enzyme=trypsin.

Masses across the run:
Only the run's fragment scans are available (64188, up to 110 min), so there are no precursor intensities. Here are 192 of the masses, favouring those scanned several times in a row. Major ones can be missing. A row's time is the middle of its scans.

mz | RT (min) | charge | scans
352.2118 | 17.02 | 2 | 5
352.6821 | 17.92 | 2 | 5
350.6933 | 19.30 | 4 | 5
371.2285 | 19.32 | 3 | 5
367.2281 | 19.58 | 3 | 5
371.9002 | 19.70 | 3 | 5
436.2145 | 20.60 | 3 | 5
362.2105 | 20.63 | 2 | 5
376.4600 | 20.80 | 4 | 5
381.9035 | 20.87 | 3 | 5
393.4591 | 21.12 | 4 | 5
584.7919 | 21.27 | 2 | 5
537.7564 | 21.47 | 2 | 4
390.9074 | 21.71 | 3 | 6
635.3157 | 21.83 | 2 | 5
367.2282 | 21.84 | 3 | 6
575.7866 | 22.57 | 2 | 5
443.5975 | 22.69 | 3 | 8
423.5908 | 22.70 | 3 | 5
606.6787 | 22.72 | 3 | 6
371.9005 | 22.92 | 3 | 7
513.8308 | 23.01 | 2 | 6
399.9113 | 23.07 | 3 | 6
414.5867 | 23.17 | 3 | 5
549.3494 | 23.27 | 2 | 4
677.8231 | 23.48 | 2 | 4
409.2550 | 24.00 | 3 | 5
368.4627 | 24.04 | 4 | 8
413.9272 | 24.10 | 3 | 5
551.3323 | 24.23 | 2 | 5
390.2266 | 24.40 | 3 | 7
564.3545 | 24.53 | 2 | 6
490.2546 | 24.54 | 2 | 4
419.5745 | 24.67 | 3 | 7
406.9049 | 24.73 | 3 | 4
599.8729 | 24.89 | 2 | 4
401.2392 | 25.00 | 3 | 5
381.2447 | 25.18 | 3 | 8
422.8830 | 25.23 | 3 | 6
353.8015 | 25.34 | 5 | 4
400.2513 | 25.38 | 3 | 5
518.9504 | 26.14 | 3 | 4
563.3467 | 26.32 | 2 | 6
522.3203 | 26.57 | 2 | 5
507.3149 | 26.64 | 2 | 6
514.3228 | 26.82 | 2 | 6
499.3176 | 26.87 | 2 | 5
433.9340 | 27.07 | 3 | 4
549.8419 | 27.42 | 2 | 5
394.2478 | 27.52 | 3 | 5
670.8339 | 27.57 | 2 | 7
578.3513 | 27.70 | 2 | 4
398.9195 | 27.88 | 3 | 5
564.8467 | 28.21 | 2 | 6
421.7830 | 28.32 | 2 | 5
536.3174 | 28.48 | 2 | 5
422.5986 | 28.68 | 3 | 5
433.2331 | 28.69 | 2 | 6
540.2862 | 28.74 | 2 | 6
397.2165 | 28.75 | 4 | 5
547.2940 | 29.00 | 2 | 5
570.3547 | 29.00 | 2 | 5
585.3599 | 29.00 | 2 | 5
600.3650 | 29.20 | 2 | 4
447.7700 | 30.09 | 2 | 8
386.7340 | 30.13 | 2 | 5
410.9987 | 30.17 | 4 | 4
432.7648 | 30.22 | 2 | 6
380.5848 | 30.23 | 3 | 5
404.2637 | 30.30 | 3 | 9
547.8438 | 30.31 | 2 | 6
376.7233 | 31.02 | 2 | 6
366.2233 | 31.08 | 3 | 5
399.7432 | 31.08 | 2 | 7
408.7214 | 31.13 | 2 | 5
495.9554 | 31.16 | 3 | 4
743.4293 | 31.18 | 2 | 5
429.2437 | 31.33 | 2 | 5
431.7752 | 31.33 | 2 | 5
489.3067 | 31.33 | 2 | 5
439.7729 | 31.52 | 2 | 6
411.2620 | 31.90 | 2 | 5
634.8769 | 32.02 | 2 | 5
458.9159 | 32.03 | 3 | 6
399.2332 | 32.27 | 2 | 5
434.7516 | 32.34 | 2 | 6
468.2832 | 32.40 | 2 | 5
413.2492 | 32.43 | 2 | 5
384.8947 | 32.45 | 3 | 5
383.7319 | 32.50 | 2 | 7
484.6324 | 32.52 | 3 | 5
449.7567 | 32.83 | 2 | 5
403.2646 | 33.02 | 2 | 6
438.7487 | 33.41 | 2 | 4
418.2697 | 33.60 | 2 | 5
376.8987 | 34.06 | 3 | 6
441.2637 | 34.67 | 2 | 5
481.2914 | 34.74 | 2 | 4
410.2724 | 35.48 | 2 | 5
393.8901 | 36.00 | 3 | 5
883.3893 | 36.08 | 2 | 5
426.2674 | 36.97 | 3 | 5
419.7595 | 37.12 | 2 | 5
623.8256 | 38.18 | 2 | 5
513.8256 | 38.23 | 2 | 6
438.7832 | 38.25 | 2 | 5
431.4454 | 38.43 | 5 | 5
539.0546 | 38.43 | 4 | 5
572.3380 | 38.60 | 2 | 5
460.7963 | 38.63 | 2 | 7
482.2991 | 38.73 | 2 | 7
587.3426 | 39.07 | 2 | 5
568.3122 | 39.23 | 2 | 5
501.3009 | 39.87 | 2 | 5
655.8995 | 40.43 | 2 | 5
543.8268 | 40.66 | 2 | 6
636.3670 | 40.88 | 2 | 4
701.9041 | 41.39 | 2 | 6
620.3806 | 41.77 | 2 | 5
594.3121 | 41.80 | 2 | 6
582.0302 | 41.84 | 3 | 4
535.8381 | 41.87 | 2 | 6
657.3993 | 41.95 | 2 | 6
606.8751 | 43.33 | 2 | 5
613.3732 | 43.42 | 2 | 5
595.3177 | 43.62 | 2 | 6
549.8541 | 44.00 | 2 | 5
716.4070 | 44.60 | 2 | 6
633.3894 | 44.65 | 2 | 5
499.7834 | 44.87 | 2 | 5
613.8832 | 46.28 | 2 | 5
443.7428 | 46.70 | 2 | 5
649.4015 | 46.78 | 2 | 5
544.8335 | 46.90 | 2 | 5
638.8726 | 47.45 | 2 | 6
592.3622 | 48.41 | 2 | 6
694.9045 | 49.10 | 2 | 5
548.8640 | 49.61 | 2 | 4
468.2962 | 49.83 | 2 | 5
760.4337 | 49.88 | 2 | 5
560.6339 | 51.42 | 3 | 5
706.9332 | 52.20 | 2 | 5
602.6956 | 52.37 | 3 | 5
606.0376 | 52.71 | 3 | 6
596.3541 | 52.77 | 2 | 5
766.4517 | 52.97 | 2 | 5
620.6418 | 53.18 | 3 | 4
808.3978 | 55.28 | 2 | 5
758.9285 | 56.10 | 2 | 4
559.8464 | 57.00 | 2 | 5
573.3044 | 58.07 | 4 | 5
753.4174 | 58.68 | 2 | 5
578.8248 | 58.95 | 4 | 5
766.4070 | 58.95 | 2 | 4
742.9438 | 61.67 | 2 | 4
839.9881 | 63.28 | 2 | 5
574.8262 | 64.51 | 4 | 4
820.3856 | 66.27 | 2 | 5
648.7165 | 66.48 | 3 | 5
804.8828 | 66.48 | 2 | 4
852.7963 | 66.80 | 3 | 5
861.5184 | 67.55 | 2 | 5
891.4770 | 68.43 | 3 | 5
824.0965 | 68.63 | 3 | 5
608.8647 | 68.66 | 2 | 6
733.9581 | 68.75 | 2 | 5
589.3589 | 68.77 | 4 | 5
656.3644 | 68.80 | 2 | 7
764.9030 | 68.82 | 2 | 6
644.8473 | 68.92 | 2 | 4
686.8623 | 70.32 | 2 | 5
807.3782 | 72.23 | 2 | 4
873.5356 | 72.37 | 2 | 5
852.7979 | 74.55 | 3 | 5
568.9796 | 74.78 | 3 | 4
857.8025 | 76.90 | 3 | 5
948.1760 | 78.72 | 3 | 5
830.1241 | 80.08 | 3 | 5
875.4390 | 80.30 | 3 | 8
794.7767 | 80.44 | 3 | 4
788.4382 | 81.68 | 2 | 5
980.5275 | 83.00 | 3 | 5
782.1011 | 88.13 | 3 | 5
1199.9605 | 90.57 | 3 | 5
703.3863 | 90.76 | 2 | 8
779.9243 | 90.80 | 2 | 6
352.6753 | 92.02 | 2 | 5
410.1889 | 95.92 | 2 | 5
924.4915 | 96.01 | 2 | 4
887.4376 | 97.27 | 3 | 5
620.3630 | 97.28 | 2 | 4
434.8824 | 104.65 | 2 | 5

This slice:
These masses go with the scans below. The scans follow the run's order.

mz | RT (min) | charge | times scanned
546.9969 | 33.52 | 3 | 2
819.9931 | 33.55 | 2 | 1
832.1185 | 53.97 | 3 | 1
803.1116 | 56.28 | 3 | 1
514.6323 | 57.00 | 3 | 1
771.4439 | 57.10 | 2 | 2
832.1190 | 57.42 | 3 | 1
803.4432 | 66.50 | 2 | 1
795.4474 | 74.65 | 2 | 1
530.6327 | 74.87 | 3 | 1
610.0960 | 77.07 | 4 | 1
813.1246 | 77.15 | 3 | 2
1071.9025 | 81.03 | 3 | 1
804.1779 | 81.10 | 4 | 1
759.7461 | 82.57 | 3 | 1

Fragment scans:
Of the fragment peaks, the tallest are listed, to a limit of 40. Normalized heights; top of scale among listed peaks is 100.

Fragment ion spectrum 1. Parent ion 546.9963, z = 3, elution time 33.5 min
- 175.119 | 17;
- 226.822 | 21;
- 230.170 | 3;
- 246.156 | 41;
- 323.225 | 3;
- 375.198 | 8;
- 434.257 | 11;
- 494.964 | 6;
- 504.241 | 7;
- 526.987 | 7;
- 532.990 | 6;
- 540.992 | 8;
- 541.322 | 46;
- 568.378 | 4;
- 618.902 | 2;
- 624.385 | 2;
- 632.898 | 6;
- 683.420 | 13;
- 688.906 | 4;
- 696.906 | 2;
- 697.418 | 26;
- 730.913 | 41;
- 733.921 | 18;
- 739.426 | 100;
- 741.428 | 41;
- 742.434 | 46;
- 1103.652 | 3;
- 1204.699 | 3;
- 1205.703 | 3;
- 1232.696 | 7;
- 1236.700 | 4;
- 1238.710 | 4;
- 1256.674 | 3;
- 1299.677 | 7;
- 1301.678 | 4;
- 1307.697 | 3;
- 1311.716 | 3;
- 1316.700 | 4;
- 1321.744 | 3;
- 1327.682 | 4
Assignments: [(175.119, "y1"), (246.156, "y2"), (375.198, "y3"), (504.241, "y4"), (568.378, "b4^2"), (632.898, "b5^2"), (697.418, "b6^2"), (624.385, "b5-NH3^2"), (688.906, "b6-NH3^2"), (540.992, "precursor-H2O^3"), (541.322, "precursor-NH3^3")]
Best hit: [TMTpro]-RK[TMTpro]LEEEAR
Estimated confidence: 0.95

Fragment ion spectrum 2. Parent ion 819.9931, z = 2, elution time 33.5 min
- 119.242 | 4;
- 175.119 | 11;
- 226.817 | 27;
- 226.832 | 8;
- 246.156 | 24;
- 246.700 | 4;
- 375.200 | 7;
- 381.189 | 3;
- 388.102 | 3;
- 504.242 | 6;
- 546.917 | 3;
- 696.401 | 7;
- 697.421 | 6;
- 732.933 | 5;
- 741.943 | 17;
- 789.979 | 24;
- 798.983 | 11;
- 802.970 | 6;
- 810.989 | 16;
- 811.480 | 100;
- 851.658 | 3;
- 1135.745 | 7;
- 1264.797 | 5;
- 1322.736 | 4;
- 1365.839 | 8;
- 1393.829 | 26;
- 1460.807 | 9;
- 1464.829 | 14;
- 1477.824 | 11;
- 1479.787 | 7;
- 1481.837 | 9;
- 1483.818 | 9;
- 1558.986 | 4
Same neutral mass as scan 1, at another charge and at about the same time. Recurring here: scan 1's b6^2, y1, y2, y3 and y4.
Assignments: [(175.119, "y1"), (246.156, "y2"), (375.200, "y3"), (504.242, "y4"), (1135.745, "b4"), (1264.797, "b5"), (1393.829, "b6"), (697.421, "b6^2"), (732.933, "b7^2"), (1365.839, "a6"), (810.989, "precursor-H2O^2"), (811.480, "precursor-NH3^2")]
Best hit: [TMTpro]-RK[TMTpro]LEEEAR
Estimated confidence: 0.90

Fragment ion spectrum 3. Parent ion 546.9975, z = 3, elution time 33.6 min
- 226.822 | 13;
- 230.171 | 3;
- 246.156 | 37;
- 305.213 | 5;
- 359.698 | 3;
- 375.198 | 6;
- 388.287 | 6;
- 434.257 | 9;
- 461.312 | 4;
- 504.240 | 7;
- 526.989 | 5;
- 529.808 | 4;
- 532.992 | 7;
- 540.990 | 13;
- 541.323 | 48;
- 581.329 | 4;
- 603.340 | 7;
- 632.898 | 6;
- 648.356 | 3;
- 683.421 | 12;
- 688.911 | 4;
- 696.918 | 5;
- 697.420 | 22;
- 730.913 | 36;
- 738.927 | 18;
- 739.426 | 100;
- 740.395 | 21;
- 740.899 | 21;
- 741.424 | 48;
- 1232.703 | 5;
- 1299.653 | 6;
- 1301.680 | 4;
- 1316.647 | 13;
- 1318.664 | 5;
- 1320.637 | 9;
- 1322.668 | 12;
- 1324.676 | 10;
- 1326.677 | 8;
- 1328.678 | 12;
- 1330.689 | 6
The same neutral mass as scan 2, in a different charge state and at about the same time. Shared peaks include that scan's b6^2, y2, y3 and y4.
Assignments: [(246.156, "y2"), (375.198, "y3"), (504.240, "y4"), (461.312, "b1"), (632.898, "b5^2"), (697.420, "b6^2"), (581.329, "y7-NH3^2"), (688.911, "b6-NH3^2"), (540.990, "precursor-H2O^3"), (541.323, "precursor-NH3^3"), (305.213, "intact tag")]
Best hit: [TMTpro]-RK[TMTpro]LEEEAR
Estimated confidence: 0.95

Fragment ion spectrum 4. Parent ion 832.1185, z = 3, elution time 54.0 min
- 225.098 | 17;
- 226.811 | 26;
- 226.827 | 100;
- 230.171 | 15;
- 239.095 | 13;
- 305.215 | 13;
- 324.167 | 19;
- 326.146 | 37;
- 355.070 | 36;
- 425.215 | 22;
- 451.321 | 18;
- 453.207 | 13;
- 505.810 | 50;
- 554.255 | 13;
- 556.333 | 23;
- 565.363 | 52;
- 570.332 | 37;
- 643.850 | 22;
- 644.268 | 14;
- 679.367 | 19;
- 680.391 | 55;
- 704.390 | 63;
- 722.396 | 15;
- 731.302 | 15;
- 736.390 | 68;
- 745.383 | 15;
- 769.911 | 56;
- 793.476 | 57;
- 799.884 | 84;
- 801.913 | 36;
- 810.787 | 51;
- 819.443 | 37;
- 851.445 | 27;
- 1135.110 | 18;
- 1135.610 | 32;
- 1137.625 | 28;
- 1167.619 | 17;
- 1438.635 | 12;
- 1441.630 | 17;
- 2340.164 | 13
Assignments: [(451.321, "y1"), (565.363, "y2"), (680.391, "y3"), (793.476, "y4"), (1137.625, "y7"), (505.810, "b4^2"), (570.332, "b5^2"), (643.850, "b6^2"), (679.367, "b7^2"), (736.390, "b8^2"), (801.913, "b9^2"), (851.445, "b10^2"), (810.787, "precursor-CH4SO^3"), (305.215, "intact tag")]
Best hit: [TMTpro]-K[TMTpro]GTDEM[Oxidation]ANMVIDNK[TMTpro]
Estimated confidence: 0.99

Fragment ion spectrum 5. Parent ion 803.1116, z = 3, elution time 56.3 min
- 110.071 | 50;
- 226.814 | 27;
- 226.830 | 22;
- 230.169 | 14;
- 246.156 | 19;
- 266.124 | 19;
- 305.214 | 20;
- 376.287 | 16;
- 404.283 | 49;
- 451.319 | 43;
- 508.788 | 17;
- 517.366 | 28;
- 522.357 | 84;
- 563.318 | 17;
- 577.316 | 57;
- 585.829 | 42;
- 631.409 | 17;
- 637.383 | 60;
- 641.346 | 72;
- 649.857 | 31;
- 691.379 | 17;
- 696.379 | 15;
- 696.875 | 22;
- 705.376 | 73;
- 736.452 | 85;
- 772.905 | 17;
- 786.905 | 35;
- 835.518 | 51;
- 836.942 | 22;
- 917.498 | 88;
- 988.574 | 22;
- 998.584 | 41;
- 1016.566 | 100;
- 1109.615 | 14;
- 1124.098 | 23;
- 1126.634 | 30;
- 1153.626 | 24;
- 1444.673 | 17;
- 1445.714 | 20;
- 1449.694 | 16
Assignments: [(451.319, "y1"), (522.357, "y2"), (637.383, "y3"), (736.452, "y4"), (835.518, "y5"), (998.584, "y6"), (1126.634, "y7"), (696.379, "y9^2"), (404.283, "b1"), (517.366, "b2"), (631.409, "b3"), (917.498, "b6"), (1016.566, "b7"), (1153.626, "b8"), (577.316, "b8^2"), (641.346, "b9^2"), (705.376, "b10^2"), (786.905, "b11^2"), (1109.615, "y7-NH3"), (376.287, "a1"), (988.574, "a7"), (266.124, "HQ internal"), (110.071, "imm H"), (305.214, "intact tag"), (696.875, "y9^2 M+1")]
Best hit: [TMTpro]-VINGDNVHQQYVVDAK[TMTpro]
Estimated confidence: 0.99

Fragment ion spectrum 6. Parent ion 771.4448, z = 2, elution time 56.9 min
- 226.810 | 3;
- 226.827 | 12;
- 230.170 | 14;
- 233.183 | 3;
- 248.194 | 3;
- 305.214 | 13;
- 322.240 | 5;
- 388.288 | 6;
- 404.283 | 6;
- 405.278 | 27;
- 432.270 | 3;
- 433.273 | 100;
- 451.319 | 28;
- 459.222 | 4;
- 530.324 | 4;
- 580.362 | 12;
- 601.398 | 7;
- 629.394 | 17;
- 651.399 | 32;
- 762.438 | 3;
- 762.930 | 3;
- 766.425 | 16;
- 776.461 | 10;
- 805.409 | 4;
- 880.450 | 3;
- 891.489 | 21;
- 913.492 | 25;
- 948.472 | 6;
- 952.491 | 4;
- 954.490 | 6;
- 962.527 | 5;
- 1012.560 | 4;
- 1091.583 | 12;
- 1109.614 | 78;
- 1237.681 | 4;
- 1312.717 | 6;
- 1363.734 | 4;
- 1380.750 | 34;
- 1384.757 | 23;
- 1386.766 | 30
Assignments: [(451.319, "y1"), (580.362, "y2"), (651.399, "y3"), (766.425, "y4"), (913.492, "y5"), (1012.560, "y6"), (1109.614, "y7"), (433.273, "b1"), (530.324, "b2"), (629.394, "b3"), (776.461, "b4"), (891.489, "b5"), (962.527, "b6"), (405.278, "a1"), (601.398, "a3"), (762.438, "precursor-H2O^2"), (762.930, "precursor-NH3^2"), (459.222, "PVFD internal"), (305.214, "intact tag")]
Best hit: [TMTpro]-QPVFDAEK[TMTpro]
Estimated confidence: 0.99

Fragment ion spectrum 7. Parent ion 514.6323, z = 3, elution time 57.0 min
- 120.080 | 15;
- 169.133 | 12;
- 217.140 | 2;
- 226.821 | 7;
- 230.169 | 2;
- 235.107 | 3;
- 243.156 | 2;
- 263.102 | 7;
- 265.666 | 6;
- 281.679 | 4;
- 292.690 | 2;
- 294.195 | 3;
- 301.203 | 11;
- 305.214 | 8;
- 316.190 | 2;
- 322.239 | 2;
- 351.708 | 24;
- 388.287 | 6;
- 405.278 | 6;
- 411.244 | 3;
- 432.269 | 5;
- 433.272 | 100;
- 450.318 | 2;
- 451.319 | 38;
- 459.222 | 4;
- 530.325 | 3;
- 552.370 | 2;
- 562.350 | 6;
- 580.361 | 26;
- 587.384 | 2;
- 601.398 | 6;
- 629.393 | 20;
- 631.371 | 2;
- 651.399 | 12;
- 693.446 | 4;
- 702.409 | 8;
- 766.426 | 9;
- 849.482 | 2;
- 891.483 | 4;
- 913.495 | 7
Same neutral mass as scan 6, in a different charge state and at about the same time. The peaks in common include scan 6's b2, b3, b5, y1, y2, y3, y4 and y5.
Assignments: [(451.319, "y1"), (580.361, "y2"), (651.399, "y3"), (766.426, "y4"), (913.495, "y5"), (433.272, "b1"), (530.325, "b2"), (629.393, "b3"), (891.483, "b5"), (562.350, "y2-H2O"), (281.679, "y2-H2O^2"), (405.278, "a1"), (601.398, "a3"), (235.107, "FD-CO internal"), (263.102, "FD internal"), (459.222, "PVFD internal"), (120.080, "imm F"), (305.214, "intact tag")]
Best hit: [TMTpro]-QPVFDAEK[TMTpro]
Estimated confidence: 0.99

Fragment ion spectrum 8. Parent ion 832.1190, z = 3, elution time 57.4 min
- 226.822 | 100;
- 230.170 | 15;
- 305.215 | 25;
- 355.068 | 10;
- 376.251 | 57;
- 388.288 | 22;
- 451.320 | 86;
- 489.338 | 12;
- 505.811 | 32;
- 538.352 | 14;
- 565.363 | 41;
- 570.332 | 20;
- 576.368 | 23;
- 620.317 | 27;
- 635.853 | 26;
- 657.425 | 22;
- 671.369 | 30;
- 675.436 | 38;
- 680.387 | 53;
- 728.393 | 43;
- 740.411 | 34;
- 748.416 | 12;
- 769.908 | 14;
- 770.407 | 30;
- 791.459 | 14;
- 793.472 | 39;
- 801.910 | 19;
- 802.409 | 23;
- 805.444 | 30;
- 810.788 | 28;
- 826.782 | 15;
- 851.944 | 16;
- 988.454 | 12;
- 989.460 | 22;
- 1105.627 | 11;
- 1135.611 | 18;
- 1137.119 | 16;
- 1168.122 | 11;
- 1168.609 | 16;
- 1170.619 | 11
Same precursor as scan 4, but 3 min later. A modification may sit on another residue here, which would move the fragments between the two sites. Shared peaks include scan 4's b4^2, b5^2, b9^2, y1, y2, y3 and y4.
Assignments: [(451.320, "y1"), (565.363, "y2"), (680.387, "y3"), (793.472, "y4"), (505.811, "b4^2"), (570.332, "b5^2"), (635.853, "b6^2"), (671.369, "b7^2"), (728.393, "b8^2"), (801.910, "b9^2"), (1135.611, "y7-H2O"), (810.788, "precursor-CH4SO^3"), (305.215, "intact tag"), (802.409, "b9^2 M+1")]
Best hit: [TMTpro]-K[TMTpro]GTDEMANM[Oxidation]VIDNK[TMTpro]
Estimated confidence: 0.99

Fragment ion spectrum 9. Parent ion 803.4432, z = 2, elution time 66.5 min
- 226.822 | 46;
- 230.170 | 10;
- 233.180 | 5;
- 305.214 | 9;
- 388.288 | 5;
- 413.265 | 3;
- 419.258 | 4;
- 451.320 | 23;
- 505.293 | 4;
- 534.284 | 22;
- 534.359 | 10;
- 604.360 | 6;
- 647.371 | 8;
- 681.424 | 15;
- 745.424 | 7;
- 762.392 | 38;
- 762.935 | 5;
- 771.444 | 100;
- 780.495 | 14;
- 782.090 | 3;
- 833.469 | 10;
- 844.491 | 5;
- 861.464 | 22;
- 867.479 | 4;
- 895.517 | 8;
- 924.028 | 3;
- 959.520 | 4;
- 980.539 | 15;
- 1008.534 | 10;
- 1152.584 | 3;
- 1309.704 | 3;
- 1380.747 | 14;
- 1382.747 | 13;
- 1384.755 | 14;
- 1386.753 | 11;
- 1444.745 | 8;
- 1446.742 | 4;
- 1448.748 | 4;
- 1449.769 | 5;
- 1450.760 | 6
Assignments: [(451.320, "y1"), (745.424, "y3"), (844.491, "y4"), (959.520, "y5"), (419.258, "b1"), (534.284, "b2"), (647.371, "b3"), (762.392, "b4"), (861.464, "b5"), (1008.534, "b6"), (534.359, "y2-CH4SO"), (681.424, "y3-CH4SO"), (780.495, "y4-CH4SO"), (895.517, "y5-CH4SO"), (833.469, "a5"), (980.539, "a6"), (771.444, "precursor-CH4SO^2"), (305.214, "intact tag")]
Best hit: [TMTpro]-NDIDVFM[Oxidation]K[TMTpro]
Estimated confidence: 0.99

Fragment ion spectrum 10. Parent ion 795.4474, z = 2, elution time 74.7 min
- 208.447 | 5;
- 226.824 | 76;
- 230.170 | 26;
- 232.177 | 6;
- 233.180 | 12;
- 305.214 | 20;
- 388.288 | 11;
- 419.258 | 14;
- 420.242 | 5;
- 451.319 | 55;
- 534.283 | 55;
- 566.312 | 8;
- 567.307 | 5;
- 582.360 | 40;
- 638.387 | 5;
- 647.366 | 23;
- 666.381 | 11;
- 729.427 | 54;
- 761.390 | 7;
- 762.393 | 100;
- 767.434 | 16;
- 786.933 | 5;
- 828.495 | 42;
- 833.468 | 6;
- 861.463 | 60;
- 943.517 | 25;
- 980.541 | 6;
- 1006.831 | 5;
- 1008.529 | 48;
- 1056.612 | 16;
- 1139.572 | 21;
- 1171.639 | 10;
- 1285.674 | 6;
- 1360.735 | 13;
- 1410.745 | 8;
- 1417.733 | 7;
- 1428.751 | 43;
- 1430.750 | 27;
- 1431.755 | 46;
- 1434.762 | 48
Against scan 9, this peptide measures about 15.99 Da lighter. The peaks in common include scan 9's b1, b2, b3, b4, b5, b6 and y1. Shifted by that mass: that scan's y3 to 729.427, y4 to 828.495, y5 to 943.517.
Assignments: [(451.319, "y1"), (582.360, "y2"), (729.427, "y3"), (828.495, "y4"), (943.517, "y5"), (1056.612, "y6"), (1171.639, "y7"), (419.258, "b1"), (534.283, "b2"), (647.366, "b3"), (762.393, "b4"), (861.463, "b5"), (1008.529, "b6"), (1139.572, "b7"), (833.468, "a5"), (980.541, "a6"), (786.933, "precursor-NH3^2"), (305.214, "intact tag")]
Best hit: [TMTpro]-NDIDVFMK[TMTpro]
Estimated confidence: 0.99

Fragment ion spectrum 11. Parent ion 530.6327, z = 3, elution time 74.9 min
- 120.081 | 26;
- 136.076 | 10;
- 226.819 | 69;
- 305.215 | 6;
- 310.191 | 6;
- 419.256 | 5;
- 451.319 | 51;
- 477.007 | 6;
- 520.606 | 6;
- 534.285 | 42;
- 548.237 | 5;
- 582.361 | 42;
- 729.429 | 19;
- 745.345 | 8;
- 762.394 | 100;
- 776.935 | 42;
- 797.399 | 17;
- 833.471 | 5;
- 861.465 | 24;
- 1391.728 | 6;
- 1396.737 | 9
Same neutral mass as scan 10, at another charge and at about the same time. Recurring here: scan 10's b1, b2, b4, b5, y1, y2 and y3.
Assignments: [(451.319, "y1"), (582.361, "y2"), (729.429, "y3"), (419.256, "b1"), (534.285, "b2"), (762.394, "b4"), (861.465, "b5"), (833.471, "a5"), (120.081, "imm F"), (305.215, "intact tag")]
Best hit: [TMTpro]-NDIDVFMK[TMTpro]
Estimated confidence: 0.99

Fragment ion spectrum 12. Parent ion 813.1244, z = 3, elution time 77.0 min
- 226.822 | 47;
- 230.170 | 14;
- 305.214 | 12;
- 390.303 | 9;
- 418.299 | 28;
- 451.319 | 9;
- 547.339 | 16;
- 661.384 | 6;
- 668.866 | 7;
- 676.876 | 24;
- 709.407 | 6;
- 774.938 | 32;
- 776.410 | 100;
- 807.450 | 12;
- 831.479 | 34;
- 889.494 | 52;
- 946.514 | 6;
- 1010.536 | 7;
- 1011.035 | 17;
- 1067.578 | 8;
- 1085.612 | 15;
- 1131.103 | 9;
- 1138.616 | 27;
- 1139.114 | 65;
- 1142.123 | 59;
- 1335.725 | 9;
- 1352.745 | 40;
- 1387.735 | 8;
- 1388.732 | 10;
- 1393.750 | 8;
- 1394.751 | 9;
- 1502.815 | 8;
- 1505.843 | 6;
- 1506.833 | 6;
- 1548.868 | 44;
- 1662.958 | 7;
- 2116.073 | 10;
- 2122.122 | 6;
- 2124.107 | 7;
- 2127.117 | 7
Assignments: [(451.319, "y1"), (709.407, "y3"), (1352.745, "y9"), (676.876, "y9^2"), (1548.868, "y11"), (774.938, "y11^2"), (831.479, "y12^2"), (1010.536, "y15^2"), (418.299, "b1"), (547.339, "b2"), (661.384, "b3"), (776.410, "b4"), (889.494, "b5"), (1085.612, "b7"), (1335.725, "y9-NH3"), (390.303, "a1"), (807.450, "precursor-NH3^3"), (305.214, "intact tag")]
Best hit: [TMTpro]-LENDIPVPGSVFREEK[TMTpro]
Estimated confidence: 0.99

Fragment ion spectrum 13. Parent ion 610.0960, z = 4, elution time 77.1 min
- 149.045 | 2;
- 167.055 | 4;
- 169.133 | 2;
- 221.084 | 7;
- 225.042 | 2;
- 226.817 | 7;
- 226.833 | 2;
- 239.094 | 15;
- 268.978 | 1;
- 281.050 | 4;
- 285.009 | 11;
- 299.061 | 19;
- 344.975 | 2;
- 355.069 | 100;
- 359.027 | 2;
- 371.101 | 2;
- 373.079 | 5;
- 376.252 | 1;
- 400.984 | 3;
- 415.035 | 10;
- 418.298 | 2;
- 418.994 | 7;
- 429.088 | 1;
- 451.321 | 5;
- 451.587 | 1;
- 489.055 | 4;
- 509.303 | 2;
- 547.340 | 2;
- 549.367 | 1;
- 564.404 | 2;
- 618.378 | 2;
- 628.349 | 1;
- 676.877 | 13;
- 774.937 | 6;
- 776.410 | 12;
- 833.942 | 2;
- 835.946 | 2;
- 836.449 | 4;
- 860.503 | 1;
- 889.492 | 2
Same neutral mass as scan 12, at another charge and at about the same time. Recurring here: scan 12's b1, b2, b4, b5, y1, y9^2 and y11^2.
Assignments: [(451.321, "y1"), (628.349, "y8^2"), (676.877, "y9^2"), (451.587, "y9^3"), (774.937, "y11^2"), (418.298, "b1"), (547.340, "b2"), (776.410, "b4"), (889.492, "b5")]
Best hit: [TMTpro]-LENDIPVPGSVFREEK[TMTpro]
Estimated confidence: 0.90

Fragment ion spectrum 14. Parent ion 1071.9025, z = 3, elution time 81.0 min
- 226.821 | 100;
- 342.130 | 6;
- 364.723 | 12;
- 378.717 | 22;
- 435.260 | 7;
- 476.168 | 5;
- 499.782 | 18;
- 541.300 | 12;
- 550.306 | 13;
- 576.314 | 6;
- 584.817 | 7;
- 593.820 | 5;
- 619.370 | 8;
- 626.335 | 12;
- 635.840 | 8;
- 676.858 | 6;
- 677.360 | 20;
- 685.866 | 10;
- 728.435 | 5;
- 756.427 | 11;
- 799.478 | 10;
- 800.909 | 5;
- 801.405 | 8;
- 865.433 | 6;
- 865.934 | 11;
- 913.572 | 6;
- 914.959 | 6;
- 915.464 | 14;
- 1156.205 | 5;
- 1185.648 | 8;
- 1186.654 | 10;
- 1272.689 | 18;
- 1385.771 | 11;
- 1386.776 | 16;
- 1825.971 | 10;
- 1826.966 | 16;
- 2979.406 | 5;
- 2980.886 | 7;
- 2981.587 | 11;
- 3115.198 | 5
Assignments: [(799.478, "y7"), (1185.648, "y11"), (1272.689, "y12"), (1385.771, "y13"), (1825.971, "y17"), (619.370, "b3"), (756.427, "b4"), (378.717, "b4^2"), (435.260, "b5^2"), (499.782, "b6^2"), (550.306, "b7^2"), (1186.654, "b8"), (593.820, "b8^2"), (800.909, "b12^2"), (865.433, "b13^2"), (914.959, "b14^2"), (541.300, "y5-NH3"), (584.817, "b8-H2O^2"), (635.840, "b9-NH3^2"), (685.866, "b10-H2O^2"), (728.435, "a4"), (342.130, "PDE internal"), (801.405, "b12^2 M+1"), (865.934, "b13^2 M+1"), (1386.776, "y13 M+1"), (1826.966, "y17 M+1")]
Best hit: [TMTpro]-INSHIETSTTPDEVLSGSEILQAQLAR
Estimated confidence: 0.99

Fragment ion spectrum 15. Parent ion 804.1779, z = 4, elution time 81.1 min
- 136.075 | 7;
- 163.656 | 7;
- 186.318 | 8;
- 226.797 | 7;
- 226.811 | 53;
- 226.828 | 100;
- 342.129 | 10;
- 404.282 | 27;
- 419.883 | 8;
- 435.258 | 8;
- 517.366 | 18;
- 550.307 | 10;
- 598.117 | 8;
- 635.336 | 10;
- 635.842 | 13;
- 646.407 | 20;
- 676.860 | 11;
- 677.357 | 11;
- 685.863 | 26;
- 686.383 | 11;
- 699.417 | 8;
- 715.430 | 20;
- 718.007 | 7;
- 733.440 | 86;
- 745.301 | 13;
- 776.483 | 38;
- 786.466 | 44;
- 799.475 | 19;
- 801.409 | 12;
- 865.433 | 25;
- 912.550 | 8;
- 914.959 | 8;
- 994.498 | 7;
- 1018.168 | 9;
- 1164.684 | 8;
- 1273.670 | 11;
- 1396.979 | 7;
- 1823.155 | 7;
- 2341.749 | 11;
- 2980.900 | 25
The same neutral mass as scan 14, at another charge and at about the same time. Shared peaks include that scan's b5^2, b7^2, b13^2, b14^2 and y7.
Assignments: [(686.383, "y6"), (799.475, "y7"), (912.550, "y8"), (435.258, "b5^2"), (550.307, "b7^2"), (865.433, "b13^2"), (914.959, "b14^2"), (635.336, "b9-H2O^2"), (635.842, "b9-NH3^2"), (685.863, "b10-H2O^2")]
Best hit: [TMTpro]-INSHIETSTTPDEVLSGSEILQAQLAR
Estimated confidence: 0.90

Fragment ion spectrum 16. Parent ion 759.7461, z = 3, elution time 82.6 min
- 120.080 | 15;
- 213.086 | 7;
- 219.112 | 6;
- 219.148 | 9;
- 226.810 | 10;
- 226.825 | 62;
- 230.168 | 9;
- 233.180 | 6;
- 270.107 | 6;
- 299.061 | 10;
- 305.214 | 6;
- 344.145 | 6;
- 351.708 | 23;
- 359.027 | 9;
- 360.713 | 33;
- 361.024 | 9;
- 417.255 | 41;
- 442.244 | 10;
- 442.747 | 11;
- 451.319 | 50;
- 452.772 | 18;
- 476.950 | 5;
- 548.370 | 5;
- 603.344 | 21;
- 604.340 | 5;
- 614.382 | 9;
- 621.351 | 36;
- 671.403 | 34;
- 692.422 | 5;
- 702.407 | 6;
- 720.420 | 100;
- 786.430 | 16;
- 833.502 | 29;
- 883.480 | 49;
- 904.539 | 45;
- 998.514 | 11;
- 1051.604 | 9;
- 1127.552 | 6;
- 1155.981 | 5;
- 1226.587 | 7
Assignments: [(451.319, "y1"), (614.382, "y2"), (671.403, "y3"), (786.430, "y4"), (883.480, "y5"), (442.244, "y5^2"), (998.514, "y6"), (1127.552, "y7"), (621.351, "b4"), (720.420, "b5"), (833.502, "b6"), (904.539, "b7"), (1051.604, "b8"), (603.344, "b4-H2O"), (702.407, "b5-H2O"), (692.422, "a5"), (213.086, "DP internal"), (219.112, "AF internal"), (270.107, "PDG internal"), (344.145, "VED internal"), (120.080, "imm F"), (305.214, "intact tag"), (442.747, "y5^2 M+1")]
Best hit: [TMTpro]-GGTTVIAFVEDPDGYK[TMTpro]
Estimated confidence: 0.99

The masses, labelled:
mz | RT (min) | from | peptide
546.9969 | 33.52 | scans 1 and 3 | [TMTpro]-RK[TMTpro]LEEEAR
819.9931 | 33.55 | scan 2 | [TMTpro]-RK[TMTpro]LEEEAR
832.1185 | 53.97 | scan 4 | [TMTpro]-K[TMTpro]GTDEM[Oxidation]ANMVIDNK[TMTpro]
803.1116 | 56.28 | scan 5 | [TMTpro]-VINGDNVHQQYVVDAK[TMTpro]
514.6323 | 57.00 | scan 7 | [TMTpro]-QPVFDAEK[TMTpro]
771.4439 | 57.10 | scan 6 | [TMTpro]-QPVFDAEK[TMTpro]
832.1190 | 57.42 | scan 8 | [TMTpro]-K[TMTpro]GTDEMANM[Oxidation]VIDNK[TMTpro]
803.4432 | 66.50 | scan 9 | [TMTpro]-NDIDVFM[Oxidation]K[TMTpro]
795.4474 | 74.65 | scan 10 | [TMTpro]-NDIDVFMK[TMTpro]
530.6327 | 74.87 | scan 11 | [TMTpro]-NDIDVFMK[TMTpro]
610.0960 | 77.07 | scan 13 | [TMTpro]-LENDIPVPGSVFREEK[TMTpro]
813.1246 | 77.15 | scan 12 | [TMTpro]-LENDIPVPGSVFREEK[TMTpro]
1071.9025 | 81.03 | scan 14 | [TMTpro]-INSHIETSTTPDEVLSGSEILQAQLAR
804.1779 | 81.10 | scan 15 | [TMTpro]-INSHIETSTTPDEVLSGSEILQAQLAR
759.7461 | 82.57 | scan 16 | [TMTpro]-GGTTVIAFVEDPDGYK[TMTpro]